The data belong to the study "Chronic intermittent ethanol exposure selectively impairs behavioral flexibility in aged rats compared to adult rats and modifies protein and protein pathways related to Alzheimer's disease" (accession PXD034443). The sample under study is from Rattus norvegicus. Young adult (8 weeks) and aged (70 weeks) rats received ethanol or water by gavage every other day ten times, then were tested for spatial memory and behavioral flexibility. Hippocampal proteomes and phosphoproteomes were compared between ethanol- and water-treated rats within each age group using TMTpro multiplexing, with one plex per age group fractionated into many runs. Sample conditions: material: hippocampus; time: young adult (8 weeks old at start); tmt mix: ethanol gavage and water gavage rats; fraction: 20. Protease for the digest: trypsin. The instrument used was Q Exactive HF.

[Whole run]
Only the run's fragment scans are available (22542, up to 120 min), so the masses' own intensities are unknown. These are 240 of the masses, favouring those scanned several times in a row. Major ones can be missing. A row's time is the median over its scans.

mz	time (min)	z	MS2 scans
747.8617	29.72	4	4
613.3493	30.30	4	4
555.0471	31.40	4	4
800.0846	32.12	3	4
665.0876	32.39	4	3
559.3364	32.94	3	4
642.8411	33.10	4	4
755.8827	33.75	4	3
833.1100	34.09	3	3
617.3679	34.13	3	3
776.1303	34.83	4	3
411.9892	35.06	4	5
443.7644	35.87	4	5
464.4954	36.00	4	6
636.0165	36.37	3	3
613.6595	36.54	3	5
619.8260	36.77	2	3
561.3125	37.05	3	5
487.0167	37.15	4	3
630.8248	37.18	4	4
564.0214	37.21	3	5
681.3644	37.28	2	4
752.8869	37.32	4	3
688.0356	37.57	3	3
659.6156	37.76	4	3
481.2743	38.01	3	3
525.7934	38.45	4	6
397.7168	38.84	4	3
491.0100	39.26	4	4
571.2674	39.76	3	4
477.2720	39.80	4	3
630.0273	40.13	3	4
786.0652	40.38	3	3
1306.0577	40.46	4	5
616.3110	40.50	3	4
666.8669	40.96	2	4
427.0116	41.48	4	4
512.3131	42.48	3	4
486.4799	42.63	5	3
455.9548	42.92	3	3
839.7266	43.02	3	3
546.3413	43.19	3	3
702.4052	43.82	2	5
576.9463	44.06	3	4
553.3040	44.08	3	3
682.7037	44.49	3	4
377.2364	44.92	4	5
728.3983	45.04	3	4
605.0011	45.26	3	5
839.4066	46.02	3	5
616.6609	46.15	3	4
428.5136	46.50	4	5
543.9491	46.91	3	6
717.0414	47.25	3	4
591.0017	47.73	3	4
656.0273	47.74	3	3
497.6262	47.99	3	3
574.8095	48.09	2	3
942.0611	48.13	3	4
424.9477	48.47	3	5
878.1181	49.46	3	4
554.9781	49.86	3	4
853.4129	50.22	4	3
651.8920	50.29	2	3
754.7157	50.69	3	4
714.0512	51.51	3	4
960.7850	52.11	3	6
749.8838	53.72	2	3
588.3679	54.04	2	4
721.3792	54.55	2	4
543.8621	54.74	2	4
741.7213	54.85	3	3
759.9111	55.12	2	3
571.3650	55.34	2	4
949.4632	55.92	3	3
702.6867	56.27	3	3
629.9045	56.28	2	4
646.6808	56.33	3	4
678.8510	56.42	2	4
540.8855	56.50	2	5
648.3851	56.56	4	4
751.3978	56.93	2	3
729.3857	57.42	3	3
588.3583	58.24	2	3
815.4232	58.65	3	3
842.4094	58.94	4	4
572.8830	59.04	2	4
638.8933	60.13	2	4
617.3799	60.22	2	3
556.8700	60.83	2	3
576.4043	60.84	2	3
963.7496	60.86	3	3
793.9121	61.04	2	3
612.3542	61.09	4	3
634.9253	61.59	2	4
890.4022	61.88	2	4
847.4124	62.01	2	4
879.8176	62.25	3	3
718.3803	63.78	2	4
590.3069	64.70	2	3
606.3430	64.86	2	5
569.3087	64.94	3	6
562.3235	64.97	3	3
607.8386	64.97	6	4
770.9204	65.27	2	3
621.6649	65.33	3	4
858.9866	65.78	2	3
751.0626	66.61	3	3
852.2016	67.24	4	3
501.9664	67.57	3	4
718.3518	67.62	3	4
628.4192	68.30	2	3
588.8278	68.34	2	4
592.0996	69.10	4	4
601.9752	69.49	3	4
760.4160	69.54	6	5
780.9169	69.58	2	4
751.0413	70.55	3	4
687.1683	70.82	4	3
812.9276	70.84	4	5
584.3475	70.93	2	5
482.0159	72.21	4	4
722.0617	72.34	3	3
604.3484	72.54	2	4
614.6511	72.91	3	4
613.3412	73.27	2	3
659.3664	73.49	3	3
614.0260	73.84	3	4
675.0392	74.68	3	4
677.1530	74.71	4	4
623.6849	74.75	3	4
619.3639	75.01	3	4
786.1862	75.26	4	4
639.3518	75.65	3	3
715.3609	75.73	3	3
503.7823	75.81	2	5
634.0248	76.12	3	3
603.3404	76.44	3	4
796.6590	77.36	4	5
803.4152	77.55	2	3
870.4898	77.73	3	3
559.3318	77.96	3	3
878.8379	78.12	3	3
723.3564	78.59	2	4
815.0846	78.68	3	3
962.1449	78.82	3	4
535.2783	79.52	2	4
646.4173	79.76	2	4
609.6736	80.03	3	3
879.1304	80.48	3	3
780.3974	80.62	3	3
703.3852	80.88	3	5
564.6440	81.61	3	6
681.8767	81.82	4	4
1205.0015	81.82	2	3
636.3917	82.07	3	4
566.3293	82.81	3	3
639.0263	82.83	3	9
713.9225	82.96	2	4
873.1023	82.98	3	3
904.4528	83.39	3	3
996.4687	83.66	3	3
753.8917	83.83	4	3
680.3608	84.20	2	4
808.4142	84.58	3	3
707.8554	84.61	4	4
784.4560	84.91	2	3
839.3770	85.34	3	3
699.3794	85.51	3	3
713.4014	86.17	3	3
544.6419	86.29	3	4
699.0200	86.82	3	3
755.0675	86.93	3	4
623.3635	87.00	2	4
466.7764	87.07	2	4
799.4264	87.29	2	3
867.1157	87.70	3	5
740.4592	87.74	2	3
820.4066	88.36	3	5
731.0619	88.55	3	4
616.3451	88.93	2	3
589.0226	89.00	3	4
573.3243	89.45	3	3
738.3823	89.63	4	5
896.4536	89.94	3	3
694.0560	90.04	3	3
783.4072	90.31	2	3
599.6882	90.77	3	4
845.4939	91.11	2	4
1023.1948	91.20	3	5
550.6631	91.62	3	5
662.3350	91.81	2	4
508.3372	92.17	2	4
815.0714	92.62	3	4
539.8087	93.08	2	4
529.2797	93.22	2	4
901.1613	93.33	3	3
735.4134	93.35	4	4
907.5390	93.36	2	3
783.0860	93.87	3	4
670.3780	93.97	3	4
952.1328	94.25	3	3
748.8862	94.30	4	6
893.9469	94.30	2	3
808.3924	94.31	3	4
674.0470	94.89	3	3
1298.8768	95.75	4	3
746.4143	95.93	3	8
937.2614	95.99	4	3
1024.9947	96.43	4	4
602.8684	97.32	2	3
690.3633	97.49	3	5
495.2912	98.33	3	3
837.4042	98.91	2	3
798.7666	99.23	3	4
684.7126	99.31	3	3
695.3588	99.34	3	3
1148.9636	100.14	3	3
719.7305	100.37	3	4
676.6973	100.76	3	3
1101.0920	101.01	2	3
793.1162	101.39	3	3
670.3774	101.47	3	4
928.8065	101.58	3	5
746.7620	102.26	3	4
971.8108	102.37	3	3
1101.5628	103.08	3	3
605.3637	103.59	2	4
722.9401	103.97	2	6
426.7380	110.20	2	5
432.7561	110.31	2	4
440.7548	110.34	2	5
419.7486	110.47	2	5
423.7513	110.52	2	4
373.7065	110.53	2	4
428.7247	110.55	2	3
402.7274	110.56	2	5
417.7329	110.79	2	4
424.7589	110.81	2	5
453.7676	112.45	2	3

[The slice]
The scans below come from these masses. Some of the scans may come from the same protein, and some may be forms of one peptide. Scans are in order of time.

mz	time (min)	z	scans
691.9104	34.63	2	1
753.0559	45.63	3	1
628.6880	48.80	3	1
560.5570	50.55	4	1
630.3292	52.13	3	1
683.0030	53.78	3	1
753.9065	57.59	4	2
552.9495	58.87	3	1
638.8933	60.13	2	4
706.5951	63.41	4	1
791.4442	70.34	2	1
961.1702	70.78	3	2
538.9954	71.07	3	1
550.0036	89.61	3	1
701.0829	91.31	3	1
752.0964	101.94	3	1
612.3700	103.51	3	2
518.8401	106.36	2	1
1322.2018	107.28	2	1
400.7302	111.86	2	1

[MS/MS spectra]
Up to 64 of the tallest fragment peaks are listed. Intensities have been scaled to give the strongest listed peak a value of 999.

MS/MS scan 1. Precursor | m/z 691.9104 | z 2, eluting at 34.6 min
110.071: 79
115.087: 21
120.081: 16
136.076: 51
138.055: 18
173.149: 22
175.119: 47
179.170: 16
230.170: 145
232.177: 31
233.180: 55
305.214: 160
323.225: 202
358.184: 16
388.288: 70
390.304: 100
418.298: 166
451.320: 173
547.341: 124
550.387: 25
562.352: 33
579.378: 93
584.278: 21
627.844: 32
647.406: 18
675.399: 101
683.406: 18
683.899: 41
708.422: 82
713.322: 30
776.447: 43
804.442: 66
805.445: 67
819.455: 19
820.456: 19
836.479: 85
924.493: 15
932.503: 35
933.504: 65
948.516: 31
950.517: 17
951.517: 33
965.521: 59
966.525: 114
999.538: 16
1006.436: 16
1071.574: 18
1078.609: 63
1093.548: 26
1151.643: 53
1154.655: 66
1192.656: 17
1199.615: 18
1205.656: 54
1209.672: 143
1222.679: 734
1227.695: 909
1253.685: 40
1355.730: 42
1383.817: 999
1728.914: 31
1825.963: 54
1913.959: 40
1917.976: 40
Call: (tmtpro)-IEGAQ(deam)QK(tmtpro) (near certain, 99%)
Explained peaks: 305.214 whole tag | 390.304 a1 | 418.298 b1 | 451.320 y1 | 547.341 b2 | 562.352 y2-NH3 | 579.378 y2 | 647.406 a4 | 675.399 b4 | 708.422 y3 | 776.447 a5 | 804.442 b5 | 805.445 b5 iso1 | 819.455 y5-NH3 | 820.456 y5-NH3 iso1 | 836.479 y5 | 932.503 b6 | 965.521 y6

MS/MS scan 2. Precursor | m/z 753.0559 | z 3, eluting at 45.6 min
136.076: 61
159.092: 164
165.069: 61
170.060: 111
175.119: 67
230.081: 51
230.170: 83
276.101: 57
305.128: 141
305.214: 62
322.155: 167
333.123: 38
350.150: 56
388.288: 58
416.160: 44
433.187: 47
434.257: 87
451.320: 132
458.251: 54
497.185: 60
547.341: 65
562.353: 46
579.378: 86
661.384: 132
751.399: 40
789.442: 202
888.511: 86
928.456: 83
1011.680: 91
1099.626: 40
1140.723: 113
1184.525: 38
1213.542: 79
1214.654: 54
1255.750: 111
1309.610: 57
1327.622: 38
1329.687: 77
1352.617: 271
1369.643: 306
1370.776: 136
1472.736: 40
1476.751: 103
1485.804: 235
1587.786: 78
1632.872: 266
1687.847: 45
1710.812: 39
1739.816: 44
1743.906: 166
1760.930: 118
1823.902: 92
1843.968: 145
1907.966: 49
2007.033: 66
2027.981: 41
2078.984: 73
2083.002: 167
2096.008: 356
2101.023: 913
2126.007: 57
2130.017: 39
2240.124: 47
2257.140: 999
Call: (tmtpro)-ELNQVPASGEC(cam)PGRPWR (near certain, 99%)
Explained peaks: 159.092 Imm-W | 175.119 y1 | 305.214 whole tag | 434.257 b1 | 458.251 y3 | 547.341 b2 | 661.384 b3 | 751.399 y6-NH3 | 789.442 b4 | 888.511 b5 | 928.456 y7 | 1184.525 y10-NH3 | 1329.687 b10 | 1352.617 y12-NH3 | 1369.643 y12 | 1710.812 y15 | 1823.902 y16 | 2257.140 p

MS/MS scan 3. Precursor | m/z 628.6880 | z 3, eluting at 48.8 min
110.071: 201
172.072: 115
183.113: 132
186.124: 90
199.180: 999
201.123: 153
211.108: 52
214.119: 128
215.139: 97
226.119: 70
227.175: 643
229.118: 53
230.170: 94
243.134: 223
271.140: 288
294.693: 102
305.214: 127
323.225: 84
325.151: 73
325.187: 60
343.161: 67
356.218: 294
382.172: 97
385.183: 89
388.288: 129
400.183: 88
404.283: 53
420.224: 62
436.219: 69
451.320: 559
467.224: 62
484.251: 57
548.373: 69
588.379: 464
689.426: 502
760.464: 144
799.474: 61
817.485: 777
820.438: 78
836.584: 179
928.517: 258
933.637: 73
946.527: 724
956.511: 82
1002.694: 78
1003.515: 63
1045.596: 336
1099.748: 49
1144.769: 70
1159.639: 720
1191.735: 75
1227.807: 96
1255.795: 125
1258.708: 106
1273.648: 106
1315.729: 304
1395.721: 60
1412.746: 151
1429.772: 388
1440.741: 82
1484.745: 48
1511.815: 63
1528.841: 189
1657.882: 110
Call: ILEVNGVNVEGATHK(tmtpro) (near certain, 99%)
Explained peaks: 110.071 Imm-H | 172.072 int. NG | 186.124 int. VN-CO | 199.180 a2 | 201.123 int. EV-CO | 211.108 int. EV-H2O | 214.119 int. VN | 215.139 int. LE-CO | 227.175 b2 | 229.118 int. EV | 243.134 int. LE | 271.140 int. VNG | 294.693 y2^2+ | 305.214 whole tag | 325.151 int. EVN-H2O | 343.161 int. EVN | 356.218 b3 | 385.183 int. NGVN | 400.183 int. EVNG | 451.320 y1 | 588.379 y2 | 689.426 y3 | 760.464 y4 | 799.474 y5-H2O | 817.485 y5 | 820.438 y13-H2O^2+ | 928.517 y6-H2O | 946.527 y6 | 1045.596 y7 | 1159.639 y8 | 1258.708 y9 | 1315.729 y10 | 1412.746 y11-NH3 | 1429.772 y11 | 1511.815 y12-NH3 | 1528.841 y12 | 1657.882 y13

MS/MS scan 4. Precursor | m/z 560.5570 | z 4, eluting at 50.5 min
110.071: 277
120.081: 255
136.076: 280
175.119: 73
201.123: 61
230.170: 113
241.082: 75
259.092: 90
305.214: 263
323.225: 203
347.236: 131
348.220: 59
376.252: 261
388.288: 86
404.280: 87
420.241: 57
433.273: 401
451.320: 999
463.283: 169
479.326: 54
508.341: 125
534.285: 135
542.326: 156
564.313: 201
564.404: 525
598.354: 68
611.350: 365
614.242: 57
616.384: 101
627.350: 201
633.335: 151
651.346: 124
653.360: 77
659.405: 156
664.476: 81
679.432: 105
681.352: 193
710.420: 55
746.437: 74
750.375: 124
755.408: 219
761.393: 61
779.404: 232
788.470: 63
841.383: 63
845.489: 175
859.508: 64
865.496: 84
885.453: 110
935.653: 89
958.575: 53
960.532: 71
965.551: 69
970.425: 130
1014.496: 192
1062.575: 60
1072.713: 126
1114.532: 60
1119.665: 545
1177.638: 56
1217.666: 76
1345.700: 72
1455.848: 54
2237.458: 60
Call: (tmtpro)-APSVSTTNPSQGEDLK(tmtpro) (near certain, 99%)
Explained peaks: 305.214 whole tag | 376.252 b1 | 451.320 y1 | 542.326 b3-H2O | 564.404 y2 | 614.242 int. PSQGED | 659.405 b4 | 679.432 y3 | 746.437 b5 | 865.496 y5 | 1062.575 b8 | 1177.638 y8

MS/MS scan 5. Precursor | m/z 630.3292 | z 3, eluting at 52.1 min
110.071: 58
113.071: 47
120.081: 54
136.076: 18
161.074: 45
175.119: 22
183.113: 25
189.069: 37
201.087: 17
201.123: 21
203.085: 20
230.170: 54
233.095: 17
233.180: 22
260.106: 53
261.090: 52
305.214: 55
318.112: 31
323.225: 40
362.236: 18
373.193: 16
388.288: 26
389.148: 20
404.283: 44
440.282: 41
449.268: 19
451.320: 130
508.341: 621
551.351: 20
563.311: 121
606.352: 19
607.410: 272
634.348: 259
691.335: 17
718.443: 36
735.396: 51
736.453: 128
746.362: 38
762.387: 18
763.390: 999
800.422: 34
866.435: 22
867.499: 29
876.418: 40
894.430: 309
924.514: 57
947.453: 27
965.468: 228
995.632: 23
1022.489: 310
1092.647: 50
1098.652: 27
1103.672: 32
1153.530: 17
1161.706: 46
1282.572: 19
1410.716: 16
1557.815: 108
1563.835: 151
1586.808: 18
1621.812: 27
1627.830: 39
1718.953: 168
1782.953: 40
Call: (tmtpro)-GSNAEMAGMEVGK(tmtpro) (near certain, 99%)
Explained peaks: 161.074 int. GM-CO | 189.069 int. GM | 201.087 int. AE | 203.085 int. MA | 233.095 int. EM-CO | 260.106 int. MAG | 261.090 int. EM | 305.214 whole tag | 318.112 int. GME | 362.236 b1 | 389.148 int. EMAG | 449.268 b2 | 451.320 y1 | 508.341 y2 | 563.311 b3 | 606.352 a4 | 607.410 y3 | 634.348 b4 | 718.443 y4-H2O | 735.396 a5 | 736.453 y4 | 746.362 b5-NH3 | 763.390 b5 | 866.435 a6 | 867.499 y5 | 876.418 b6-H2O | 894.430 b6 | 924.514 y6 | 947.453 b7-H2O | 965.468 b7 | 1022.489 b8 | 1153.530 b9 | 1282.572 b10

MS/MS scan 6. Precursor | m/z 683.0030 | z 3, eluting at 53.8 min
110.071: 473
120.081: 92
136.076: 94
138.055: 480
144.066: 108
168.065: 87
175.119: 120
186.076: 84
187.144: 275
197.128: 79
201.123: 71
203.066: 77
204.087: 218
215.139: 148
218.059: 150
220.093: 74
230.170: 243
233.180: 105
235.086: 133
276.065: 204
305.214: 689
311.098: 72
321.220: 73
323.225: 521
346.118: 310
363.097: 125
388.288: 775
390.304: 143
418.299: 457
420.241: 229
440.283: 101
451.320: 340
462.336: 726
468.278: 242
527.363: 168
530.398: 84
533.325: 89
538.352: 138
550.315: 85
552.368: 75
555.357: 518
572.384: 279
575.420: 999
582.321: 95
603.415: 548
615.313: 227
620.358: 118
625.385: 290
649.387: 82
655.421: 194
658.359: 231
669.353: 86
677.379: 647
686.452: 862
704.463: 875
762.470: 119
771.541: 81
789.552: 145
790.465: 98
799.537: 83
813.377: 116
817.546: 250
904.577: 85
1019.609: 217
Call: (tmtpro)-YM(ox)C(triox)ENQATISSK(tmtpro) (long shot, 25%)
Explained peaks: 136.076 Imm-Y | 305.214 whole tag | 440.283 a1 | 451.320 y1 | 468.278 b1 | 538.352 y2 | 615.313 b2 | 625.385 y3

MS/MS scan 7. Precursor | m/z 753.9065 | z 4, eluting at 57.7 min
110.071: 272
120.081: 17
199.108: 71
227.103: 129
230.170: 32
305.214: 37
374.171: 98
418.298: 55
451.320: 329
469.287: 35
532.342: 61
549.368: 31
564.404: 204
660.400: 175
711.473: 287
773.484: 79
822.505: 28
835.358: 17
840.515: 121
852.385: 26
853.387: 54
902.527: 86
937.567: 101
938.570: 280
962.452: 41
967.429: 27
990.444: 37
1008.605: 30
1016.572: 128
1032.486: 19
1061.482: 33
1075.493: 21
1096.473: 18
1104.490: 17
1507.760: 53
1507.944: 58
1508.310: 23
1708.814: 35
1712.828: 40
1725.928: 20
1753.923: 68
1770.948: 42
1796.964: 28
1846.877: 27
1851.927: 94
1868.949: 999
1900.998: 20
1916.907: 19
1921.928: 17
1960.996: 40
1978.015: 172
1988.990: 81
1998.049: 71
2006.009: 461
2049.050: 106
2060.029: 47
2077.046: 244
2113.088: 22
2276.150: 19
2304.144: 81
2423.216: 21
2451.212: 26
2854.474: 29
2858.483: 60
Call: (tmtpro)-LNQLENPPQREEDHAPEFIK(tmtpro) (near certain, 99%)
Explained peaks: 110.071 Imm-H | 120.081 Imm-F | 305.214 whole tag | 374.171 int. PEF | 418.298 b1 | 451.320 y1 | 469.287 y5^2+ | 532.342 b2 | 564.404 y2 | 660.400 b3 | 711.473 y3 | 773.484 b4 | 822.505 y4-H2O | 840.515 y4 | 902.527 b5 | 937.567 y5 | 1008.605 y6 | 1016.572 b6

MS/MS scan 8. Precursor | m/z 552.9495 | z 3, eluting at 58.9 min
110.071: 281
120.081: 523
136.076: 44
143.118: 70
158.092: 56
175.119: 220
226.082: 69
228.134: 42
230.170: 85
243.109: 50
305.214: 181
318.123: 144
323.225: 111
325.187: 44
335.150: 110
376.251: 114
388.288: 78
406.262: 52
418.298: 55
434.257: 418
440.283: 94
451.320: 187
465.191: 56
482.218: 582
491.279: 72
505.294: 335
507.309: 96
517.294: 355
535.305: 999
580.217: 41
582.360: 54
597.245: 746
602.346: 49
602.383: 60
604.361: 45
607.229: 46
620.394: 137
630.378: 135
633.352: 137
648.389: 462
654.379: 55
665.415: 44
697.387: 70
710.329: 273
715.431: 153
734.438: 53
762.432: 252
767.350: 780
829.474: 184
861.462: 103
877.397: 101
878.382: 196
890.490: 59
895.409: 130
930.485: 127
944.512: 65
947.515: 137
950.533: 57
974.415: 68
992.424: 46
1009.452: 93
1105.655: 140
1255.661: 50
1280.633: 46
Call: (tmtpro)-ETLNQGLDFC(cam)R (near certain, 99%)
Explained peaks: 120.081 Imm-F | 158.092 y1-NH3 | 175.119 y1 | 228.134 int. LN | 243.109 int. NQ | 305.214 whole tag | 318.123 y2-NH3 | 335.150 y2 | 406.262 a1 | 434.257 b1 | 465.191 y3-NH3 | 482.218 y3 | 507.309 a2 | 517.294 b2-H2O | 535.305 b2 | 580.217 y4-NH3 | 597.245 y4 | 620.394 a3 | 630.378 b3-H2O | 648.389 b3 | 710.329 y5 | 734.438 a4 | 762.432 b4 | 767.350 y6 | 877.397 y7-H2O | 878.382 y7-NH3 | 890.490 b5 | 895.409 y7 | 930.485 b6-NH3 | 947.515 b6 | 992.424 y8-NH3 | 1009.452 y8

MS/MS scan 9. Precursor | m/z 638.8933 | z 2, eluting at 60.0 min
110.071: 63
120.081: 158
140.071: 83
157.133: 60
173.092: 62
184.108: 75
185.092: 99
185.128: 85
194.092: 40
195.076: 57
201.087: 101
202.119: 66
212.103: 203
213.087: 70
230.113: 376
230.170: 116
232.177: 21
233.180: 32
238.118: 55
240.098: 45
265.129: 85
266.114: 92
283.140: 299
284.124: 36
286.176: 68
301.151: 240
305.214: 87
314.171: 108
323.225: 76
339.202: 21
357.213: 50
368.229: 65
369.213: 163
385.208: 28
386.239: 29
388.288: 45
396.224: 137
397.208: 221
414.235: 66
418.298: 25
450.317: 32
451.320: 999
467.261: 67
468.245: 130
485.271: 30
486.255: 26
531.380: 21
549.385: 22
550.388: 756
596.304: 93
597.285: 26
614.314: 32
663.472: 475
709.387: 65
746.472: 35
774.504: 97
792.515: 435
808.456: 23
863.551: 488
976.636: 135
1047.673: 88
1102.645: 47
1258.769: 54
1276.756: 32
Call: QTALAELVK(tmtpro) (near certain, 99%)
Explained peaks: 157.133 int. AL-CO | 173.092 int. TA | 185.128 int. AL | 201.087 int. AE | 202.119 a2 | 212.103 b2-H2O | 213.087 b2-NH3 | 230.113 b2 | 283.140 b3-H2O | 284.124 b3-NH3 | 286.176 int. TAL | 301.151 b3 | 305.214 whole tag | 314.171 int. LAE | 357.213 int. TALA | 385.208 int. ALAE | 386.239 a4 | 396.224 b4-H2O | 397.208 b4-NH3 | 414.235 b4 | 451.320 y1 | 467.261 b5-H2O | 468.245 b5-NH3 | 485.271 b5 | 550.388 y2 | 596.304 b6-H2O | 597.285 b6-NH3 | 614.314 b6 | 663.472 y3 | 709.387 b7-H2O | 774.504 y4-H2O | 792.515 y4 | 808.456 b8-H2O | 863.551 y5 | 976.636 y6 | 1047.673 y7

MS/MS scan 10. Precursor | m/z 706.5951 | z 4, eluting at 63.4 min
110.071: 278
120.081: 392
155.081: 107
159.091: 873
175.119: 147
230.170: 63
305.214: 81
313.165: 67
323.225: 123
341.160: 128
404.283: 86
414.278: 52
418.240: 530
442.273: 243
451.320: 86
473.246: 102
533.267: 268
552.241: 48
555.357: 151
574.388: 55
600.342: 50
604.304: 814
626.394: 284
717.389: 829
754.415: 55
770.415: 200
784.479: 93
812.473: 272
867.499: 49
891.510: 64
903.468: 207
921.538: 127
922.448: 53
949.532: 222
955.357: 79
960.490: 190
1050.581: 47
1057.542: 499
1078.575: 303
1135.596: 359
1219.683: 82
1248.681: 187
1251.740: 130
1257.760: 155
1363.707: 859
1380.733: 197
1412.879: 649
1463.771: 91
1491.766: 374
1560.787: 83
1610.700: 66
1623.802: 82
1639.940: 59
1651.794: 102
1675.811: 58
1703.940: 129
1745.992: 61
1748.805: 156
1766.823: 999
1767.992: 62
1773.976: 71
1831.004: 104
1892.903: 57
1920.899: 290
Call: (tmtpro)-HLAWHEGLDQC(cam)DPGWLADGSVR (near certain, 99%)
Explained peaks: 110.071 Imm-H | 155.081 int. PG | 159.091 Imm-W | 175.119 y1 | 305.214 whole tag | 341.160 int. PGW | 414.278 a1 | 418.240 y4 | 442.273 b1 | 533.267 y5 | 555.357 b2 | 604.304 y6 | 626.394 b3 | 717.389 y7 | 784.479 a4 | 812.473 b4 | 903.468 y8 | 921.538 a5 | 949.532 b5 | 960.490 y9 | 1050.581 a6 | 1057.542 y10 | 1078.575 b6 | 1135.596 b7 | 1248.681 b8 | 1363.707 b9 | 1463.771 a10 | 1491.766 b10 | 1623.802 a11 | 1651.794 b11 | 1748.805 b12-H2O | 1766.823 b12 | 1892.903 a14 | 1920.899 b14

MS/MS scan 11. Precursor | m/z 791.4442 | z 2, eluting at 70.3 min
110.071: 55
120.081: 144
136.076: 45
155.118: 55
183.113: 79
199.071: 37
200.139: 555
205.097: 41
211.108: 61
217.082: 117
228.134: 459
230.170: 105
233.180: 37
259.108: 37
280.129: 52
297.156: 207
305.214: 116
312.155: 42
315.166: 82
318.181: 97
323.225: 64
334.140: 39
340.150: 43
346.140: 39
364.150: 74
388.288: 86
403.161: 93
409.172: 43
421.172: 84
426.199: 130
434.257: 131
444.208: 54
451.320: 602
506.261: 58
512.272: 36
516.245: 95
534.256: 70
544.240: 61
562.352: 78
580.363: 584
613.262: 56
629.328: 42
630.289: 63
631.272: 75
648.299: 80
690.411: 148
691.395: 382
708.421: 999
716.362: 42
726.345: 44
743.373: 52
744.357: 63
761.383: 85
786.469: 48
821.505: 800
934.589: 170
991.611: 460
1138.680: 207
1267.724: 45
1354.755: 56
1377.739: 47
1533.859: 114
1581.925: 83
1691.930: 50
Call: NLSEFGLIQEK(tmtpro) (near certain, 99%)
Explained peaks: 120.081 Imm-F | 199.071 int. SE-H2O | 200.139 a2 | 205.097 int. FG | 211.108 b2-NH3 | 217.082 int. SE | 228.134 b2 | 297.156 b3-H2O | 305.214 whole tag | 315.166 b3 | 318.181 int. FGL | 334.140 int. EFG | 346.140 int. SEF-H2O | 364.150 int. SEF | 421.172 int. SEFG | 426.199 b4-H2O | 444.208 b4 | 451.320 y1 | 562.352 y2-H2O | 580.363 y2 | 630.289 b6-H2O | 631.272 b6-NH3 | 648.299 b6 | 690.411 y3-H2O | 691.395 y3-NH3 | 708.421 y3 | 743.373 b7-H2O | 744.357 b7-NH3 | 761.383 b7 | 821.505 y4 | 934.589 y5 | 991.611 y6 | 1138.680 y7 | 1267.724 y8 | 1354.755 y9

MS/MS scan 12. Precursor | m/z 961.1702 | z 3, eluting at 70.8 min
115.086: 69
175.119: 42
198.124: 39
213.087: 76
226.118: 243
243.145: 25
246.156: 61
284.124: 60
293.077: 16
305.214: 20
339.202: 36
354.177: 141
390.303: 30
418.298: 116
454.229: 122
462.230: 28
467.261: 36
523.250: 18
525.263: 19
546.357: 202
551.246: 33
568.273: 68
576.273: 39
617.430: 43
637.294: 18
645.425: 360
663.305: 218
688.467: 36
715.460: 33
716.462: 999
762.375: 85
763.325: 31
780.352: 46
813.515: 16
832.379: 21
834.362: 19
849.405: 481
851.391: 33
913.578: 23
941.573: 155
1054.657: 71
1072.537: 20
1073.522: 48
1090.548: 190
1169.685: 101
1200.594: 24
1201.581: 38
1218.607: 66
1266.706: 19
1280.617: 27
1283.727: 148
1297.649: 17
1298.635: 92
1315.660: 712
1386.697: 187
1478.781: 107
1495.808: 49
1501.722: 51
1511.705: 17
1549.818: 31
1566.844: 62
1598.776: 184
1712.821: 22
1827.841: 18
Call: (tmtpro)-IQVAPQLDNPDAPQQISVSNSEAR (near certain, 99%)
Explained peaks: 175.119 y1 | 198.124 int. PQ-CO | 213.087 int. PD | 226.118 int. PQ | 246.156 y2 | 284.124 int. PDA | 305.214 whole tag | 339.202 int. PQL | 354.177 int. PQQ | 390.303 a1 | 418.298 b1 | 454.229 int. PQLD | 462.230 y4 | 467.261 int. PQQI | 546.357 b2 | 568.273 int. PQLDN | 576.273 y5 | 617.430 a3 | 637.294 int. PDAPQQ | 645.425 b3 | 663.305 y6 | 688.467 a4 | 716.462 b4 | 762.375 y7 | 813.515 b5 | 832.379 y8-NH3 | 849.405 y8 | 913.578 a6 | 941.573 b6 | 1054.657 b7 | 1072.537 y10-H2O | 1073.522 y10-NH3 | 1090.548 y10 | 1169.685 b8 | 1200.594 y11-H2O | 1201.581 y11-NH3 | 1218.607 y11 | 1266.706 b9-NH3 | 1283.727 b9 | 1297.649 y12-H2O | 1298.635 y12-NH3 | 1315.660 y12 | 1386.697 y13 | 1478.781 b11-NH3 | 1495.808 b11 | 1501.722 y14 | 1549.818 b12-NH3 | 1566.844 b12 | 1598.776 y15 | 1712.821 y16 | 1827.841 y17

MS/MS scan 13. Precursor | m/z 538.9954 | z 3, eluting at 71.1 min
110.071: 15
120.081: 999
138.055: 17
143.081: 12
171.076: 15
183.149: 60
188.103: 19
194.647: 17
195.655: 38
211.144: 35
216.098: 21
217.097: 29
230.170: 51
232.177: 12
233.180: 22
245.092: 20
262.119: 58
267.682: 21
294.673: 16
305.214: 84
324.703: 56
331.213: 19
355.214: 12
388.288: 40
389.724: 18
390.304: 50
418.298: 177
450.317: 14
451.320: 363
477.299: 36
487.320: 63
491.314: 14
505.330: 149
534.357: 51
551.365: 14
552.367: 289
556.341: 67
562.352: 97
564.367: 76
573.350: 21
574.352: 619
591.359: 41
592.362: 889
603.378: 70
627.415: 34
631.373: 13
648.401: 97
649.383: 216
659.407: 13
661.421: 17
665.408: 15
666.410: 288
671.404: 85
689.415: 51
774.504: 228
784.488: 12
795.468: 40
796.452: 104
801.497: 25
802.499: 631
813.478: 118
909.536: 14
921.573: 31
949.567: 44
Call: (tmtpro)-ISSPLFNTK(tmtpro) (near certain, 99%)
Explained peaks: 120.081 Imm-F | 183.149 int. PL-CO | 188.103 int. NT-CO | 211.144 int. PL | 216.098 int. NT | 262.119 int. FN | 267.682 y2-H2O^2+ | 305.214 whole tag | 324.703 y3-H2O^2+ | 390.304 a1 | 418.298 b1 | 451.320 y1 | 487.320 b2-H2O | 505.330 b2 | 534.357 y2-H2O | 552.367 y2 | 564.367 a3 | 574.352 b3-H2O | 592.362 b3 | 648.401 y3-H2O | 649.383 y3-NH3 | 661.421 a4 | 666.410 y3 | 671.404 b4-H2O | 689.415 b4 | 774.504 a5 | 784.488 b5-H2O | 795.468 y4-H2O | 796.452 y4-NH3 | 802.499 b5 | 813.478 y4 | 909.536 y5-NH3 | 921.573 a6 | 949.567 b6

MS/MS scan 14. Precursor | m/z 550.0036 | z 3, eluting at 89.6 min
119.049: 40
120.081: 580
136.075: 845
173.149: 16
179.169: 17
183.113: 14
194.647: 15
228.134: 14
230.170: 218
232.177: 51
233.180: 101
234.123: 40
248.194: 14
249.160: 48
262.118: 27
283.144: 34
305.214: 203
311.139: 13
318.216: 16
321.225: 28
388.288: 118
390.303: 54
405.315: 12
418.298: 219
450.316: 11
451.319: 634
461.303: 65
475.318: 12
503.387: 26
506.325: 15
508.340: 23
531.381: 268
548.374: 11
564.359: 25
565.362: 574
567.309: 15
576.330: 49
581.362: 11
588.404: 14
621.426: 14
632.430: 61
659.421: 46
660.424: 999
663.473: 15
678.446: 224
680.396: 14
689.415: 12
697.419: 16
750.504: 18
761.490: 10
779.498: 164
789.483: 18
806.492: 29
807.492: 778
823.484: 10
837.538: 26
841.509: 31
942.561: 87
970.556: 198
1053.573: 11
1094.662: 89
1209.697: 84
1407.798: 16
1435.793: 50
Call: (tmtpro)-LIEFYLNK(tmtpro) (near certain, 99%)
Explained peaks: 120.081 Imm-F | 136.075 Imm-Y | 228.134 int. LN | 283.144 int. FY-CO | 305.214 whole tag | 311.139 int. FY | 390.303 a1 | 418.298 b1 | 451.319 y1 | 503.387 a2 | 531.381 b2 | 565.362 y2 | 632.430 a3 | 660.424 b3 | 678.446 y3 | 779.498 a4 | 789.483 b4-H2O | 807.492 b4 | 841.509 y4 | 942.561 a5 | 970.556 b5

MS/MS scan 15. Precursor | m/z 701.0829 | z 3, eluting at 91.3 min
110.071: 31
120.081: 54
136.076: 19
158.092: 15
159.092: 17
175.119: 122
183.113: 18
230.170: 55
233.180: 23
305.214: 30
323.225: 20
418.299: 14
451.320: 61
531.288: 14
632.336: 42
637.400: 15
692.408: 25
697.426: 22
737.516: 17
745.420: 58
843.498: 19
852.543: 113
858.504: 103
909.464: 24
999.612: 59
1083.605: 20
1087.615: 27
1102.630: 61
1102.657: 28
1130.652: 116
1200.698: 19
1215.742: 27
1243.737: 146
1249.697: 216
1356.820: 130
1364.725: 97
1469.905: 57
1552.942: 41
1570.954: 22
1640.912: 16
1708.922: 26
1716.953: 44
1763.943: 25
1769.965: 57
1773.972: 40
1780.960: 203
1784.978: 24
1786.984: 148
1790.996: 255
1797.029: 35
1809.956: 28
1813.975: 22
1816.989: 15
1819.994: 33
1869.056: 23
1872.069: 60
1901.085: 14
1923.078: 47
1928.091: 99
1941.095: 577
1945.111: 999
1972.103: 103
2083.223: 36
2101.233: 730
Call: (tmtpro)-K(tmtpro)DFMILLTNLER (near certain, 99%)
Explained peaks: 120.081 Imm-F | 158.092 y1-NH3 | 175.119 y1 | 305.214 whole tag | 531.288 y4 | 632.336 y5 | 737.516 b1 | 745.420 y6 | 852.543 b2 | 858.504 y7 | 999.612 b3 | 1102.630 y9 | 1102.657 a4 | 1130.652 b4 | 1215.742 a5 | 1243.737 b5 | 1249.697 y10 | 1356.820 b6 | 1364.725 y11 | 1469.905 b7 | 1552.942 b8-H2O | 1570.954 b8 | 2101.233 p

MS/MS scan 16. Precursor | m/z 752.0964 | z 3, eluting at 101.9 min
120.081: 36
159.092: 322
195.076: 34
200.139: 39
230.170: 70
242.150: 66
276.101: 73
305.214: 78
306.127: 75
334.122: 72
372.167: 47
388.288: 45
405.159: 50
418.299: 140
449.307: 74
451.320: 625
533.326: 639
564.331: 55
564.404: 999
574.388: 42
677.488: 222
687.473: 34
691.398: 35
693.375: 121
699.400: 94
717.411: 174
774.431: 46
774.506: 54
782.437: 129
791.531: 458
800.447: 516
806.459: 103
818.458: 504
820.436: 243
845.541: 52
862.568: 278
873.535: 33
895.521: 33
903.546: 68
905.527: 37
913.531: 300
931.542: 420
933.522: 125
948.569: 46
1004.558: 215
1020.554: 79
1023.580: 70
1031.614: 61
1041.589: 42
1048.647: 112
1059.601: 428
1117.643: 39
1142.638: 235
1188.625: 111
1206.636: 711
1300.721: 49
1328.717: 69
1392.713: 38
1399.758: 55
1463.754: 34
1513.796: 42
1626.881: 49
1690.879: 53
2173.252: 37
Call: (tmtpro)-IDPSTLQM(ox)WANILK(tmtpro) (near certain, 99%)
Explained peaks: 159.092 Imm-W | 242.150 int. LQ | 276.101 int. QM(ox) | 305.214 whole tag | 306.127 int. M(ox)W-CO | 334.122 int. M(ox)W | 372.167 int. WAN | 405.159 int. M(ox)WA | 418.299 b1 | 451.320 y1 | 533.326 b2 | 564.404 y2 | 677.488 y3 | 699.400 b4-H2O | 717.411 b4 | 774.506 y4-NH3 | 791.531 y4 | 800.447 b5-H2O | 818.458 b5 | 845.541 y5-NH3 | 862.568 y5 | 903.546 a6 | 913.531 b6-H2O | 931.542 b6 | 1031.614 y6-NH3 | 1041.589 b7-H2O | 1048.647 y6 | 1059.601 b7 | 1142.638 b8-CH4SO | 1188.625 b8-H2O | 1206.636 b8 | 1328.717 b9-CH4SO | 1392.713 b9 | 1399.758 b10-CH4SO | 1463.754 b10 | 1513.796 b11-CH4SO | 1626.881 b12-CH4SO | 1690.879 b12

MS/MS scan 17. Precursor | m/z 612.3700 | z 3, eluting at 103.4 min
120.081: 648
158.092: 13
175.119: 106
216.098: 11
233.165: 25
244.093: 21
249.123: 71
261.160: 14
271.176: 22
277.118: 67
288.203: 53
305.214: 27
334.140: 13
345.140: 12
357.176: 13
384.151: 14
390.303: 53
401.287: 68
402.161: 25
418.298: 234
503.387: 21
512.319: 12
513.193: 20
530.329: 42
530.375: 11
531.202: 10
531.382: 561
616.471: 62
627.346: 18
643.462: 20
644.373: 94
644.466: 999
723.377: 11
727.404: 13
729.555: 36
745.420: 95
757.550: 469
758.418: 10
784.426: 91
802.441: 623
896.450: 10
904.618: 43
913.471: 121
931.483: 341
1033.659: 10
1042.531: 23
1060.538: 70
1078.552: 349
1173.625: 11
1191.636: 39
Call: (tmtpro)-ILLIFEGTNEILR (near certain, 99%)
Explained peaks: 120.081 Imm-F | 158.092 y1-NH3 | 175.119 y1 | 216.098 int. TN | 233.165 int. IF-CO | 244.093 int. NE | 249.123 int. FE-CO | 261.160 int. IF | 271.176 y2-NH3 | 277.118 int. FE | 288.203 y2 | 305.214 whole tag | 334.140 int. FEG | 345.140 int. TNE | 357.176 int. NEI | 390.303 a1 | 401.287 y3 | 402.161 int. EGTN | 418.298 b1 | 503.387 a2 | 512.319 y4-H2O | 530.329 y4 | 531.382 b2 | 616.471 a3 | 627.346 y5-NH3 | 644.373 y5 | 644.466 b3 | 727.404 y6-H2O | 729.555 a4 | 745.420 y6 | 757.550 b4 | 784.426 y7-H2O | 802.441 y7 | 904.618 b5 | 913.471 y8-H2O | 931.483 y8 | 1033.659 b6 | 1060.538 y9-H2O | 1078.552 y9 | 1173.625 y10-H2O | 1191.636 y10

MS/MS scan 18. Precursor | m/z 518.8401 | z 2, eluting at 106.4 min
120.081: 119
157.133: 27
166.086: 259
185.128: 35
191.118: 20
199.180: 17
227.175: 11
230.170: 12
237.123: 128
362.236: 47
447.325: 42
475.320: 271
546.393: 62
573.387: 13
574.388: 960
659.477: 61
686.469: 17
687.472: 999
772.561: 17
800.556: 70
Call: (tmtpro)-GLVLIAF (near certain, 99%)
Explained peaks: 120.081 Imm-F | 157.133 int. IA-CO | 166.086 y1 | 185.128 int. IA | 199.180 int. LI-CO | 227.175 int. LI | 237.123 y2 | 362.236 b1 | 447.325 a2 | 475.320 b2 | 546.393 a3 | 574.388 b3 | 659.477 a4 | 687.472 b4 | 772.561 a5 | 800.556 b5

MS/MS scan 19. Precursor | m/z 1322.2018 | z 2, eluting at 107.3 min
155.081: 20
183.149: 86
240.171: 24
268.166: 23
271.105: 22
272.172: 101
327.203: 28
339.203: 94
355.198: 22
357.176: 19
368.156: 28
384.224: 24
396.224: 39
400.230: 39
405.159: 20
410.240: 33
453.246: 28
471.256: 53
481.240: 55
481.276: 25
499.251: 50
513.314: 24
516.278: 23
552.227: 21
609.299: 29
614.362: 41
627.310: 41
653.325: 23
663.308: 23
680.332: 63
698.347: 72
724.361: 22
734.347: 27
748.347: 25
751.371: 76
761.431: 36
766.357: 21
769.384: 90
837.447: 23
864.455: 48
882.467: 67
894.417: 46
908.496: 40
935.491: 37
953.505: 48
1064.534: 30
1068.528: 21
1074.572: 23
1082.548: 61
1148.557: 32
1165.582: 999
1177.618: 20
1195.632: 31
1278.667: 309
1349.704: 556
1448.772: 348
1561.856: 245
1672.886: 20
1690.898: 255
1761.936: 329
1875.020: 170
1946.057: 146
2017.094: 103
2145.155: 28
Call: SGSGPIQAALAELVALPC(cam)FFTLQPR (near certain, 99%)
Explained peaks: 155.081 int. GP | 268.166 int. GPI | 271.105 b4-H2O | 272.172 y2 | 327.203 int. AALA | 339.203 int. PIQ | 355.198 int. SGPI | 368.156 b5-H2O | 384.224 int. IQAA | 396.224 int. GPIQ | 400.230 y3 | 405.159 int. PC(cam)F | 410.240 int. PIQA | 471.256 a6 | 481.240 b6-H2O | 481.276 int. PIQAA | 499.251 b6 | 513.314 y4 | 552.227 int. PC(cam)FF | 609.299 b7-H2O | 614.362 y5 | 627.310 b7 | 680.332 b8-H2O | 698.347 b8 | 751.371 b9-H2O | 761.431 y6 | 766.357 int. PC(cam)FFTL | 769.384 b9 | 837.447 y14-NH3^2+ | 864.455 b10-H2O | 882.467 b10 | 908.496 y7 | 935.491 b11-H2O | 953.505 b11 | 1064.534 b12-H2O | 1068.528 y8 | 1082.548 b12 | 1148.557 y9-NH3 | 1165.582 y9 | 1177.618 b13-H2O | 1195.632 b13 | 1278.667 y10 | 1349.704 y11 | 1448.772 y12 | 1561.856 y13 | 1672.886 y14-H2O | 1690.898 y14 | 1761.936 y15 | 1875.020 y16 | 1946.057 y17 | 2017.094 y18 | 2145.155 y19

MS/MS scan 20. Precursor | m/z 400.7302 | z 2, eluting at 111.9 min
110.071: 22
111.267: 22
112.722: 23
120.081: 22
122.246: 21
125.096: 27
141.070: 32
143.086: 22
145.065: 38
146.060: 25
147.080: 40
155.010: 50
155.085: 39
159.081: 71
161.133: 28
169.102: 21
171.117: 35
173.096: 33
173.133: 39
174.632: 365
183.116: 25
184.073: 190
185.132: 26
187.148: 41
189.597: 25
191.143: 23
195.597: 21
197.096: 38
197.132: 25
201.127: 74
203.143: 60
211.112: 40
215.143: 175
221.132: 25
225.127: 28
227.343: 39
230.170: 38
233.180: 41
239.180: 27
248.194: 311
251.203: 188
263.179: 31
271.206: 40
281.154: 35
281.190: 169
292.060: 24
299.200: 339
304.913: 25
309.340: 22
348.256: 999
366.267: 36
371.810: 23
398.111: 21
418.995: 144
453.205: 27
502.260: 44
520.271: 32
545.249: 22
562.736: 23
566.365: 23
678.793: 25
Call: unknown

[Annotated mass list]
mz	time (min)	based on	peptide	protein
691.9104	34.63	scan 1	(tmtpro)-IEGAQ(deam)QK(tmtpro)	Cep164
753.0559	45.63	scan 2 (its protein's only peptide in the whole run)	(tmtpro)-ELNQVPASGEC(cam)PGRPWR	Mical2 (rests on one peptide)
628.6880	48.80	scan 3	ILEVNGVNVEGATHK(tmtpro)	Snx27
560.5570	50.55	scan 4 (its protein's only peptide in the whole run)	(tmtpro)-APSVSTTNPSQGEDLK(tmtpro)	Ncam1 (rests on one peptide)
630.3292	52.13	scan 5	(tmtpro)-GSNAEMAGMEVGK(tmtpro)	Prex2
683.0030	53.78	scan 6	(tmtpro)-YM(ox)C(triox)ENQATISSK(tmtpro) (only a guess)	Alb, if the peptide is right
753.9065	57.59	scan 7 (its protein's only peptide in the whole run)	(tmtpro)-LNQLENPPQREEDHAPEFIK(tmtpro)	Fam107a (rests on one peptide)
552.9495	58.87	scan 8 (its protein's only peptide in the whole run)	(tmtpro)-ETLNQGLDFC(cam)R	Lss (rests on one peptide)
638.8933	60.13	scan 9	QTALAELVK(tmtpro)	Alb
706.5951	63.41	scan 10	(tmtpro)-HLAWHEGLDQC(cam)DPGWLADGSVR	Ncan
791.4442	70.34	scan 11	NLSEFGLIQEK(tmtpro)	Acad9
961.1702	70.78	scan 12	(tmtpro)-IQVAPQLDNPDAPQQISVSNSEAR	Lama2
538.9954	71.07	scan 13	(tmtpro)-ISSPLFNTK(tmtpro)	Ogt
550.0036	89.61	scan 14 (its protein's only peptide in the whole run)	(tmtpro)-LIEFYLNK(tmtpro)	Ncoa7 (rests on one peptide)
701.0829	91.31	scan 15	(tmtpro)-K(tmtpro)DFMILLTNLER	Lama2
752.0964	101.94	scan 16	(tmtpro)-IDPSTLQM(ox)WANILK(tmtpro)	a variant or close relative of Ogt
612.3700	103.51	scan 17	(tmtpro)-ILLIFEGTNEILR	Acad9
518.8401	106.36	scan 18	(tmtpro)-GLVLIAF	Alb
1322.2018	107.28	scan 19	SGSGPIQAALAELVALPC(cam)FFTLQPR	Ncan
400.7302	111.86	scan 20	no label	-

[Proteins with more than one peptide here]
- Scans 9 and 18: 2 peptides of Albumin (Alb, P02770). These scans cover residues 45-51 and 550-558 of its 608 residues. Scan 6 may belong here too.
- Scans 10 and 19: 2 peptides of Neurocan core protein (Ncan, P55067). These scans cover residues 41-65 and 293-314 of its 1257 residues.
- Scans 11 and 17: 2 peptides of Complex I assembly factor ACAD9, mitochondrial (Acad9, B1WC61). These scans cover residues 339-349 and 425-437 of its 625 residues.
- Scans 12 and 15: 2 peptides of Laminin subunit alpha 2 (Lama2, A0A8I5ZPP7). These scans cover residues 639-662 and 759-770 of its 3203 residues.
- Scans 13 and 16: 2 peptides of UDP-N-acetylglucosamine--peptide N-acetylglucosaminyltransferase 110 kDa subunit (Ogt, P56558) or of its close relatives.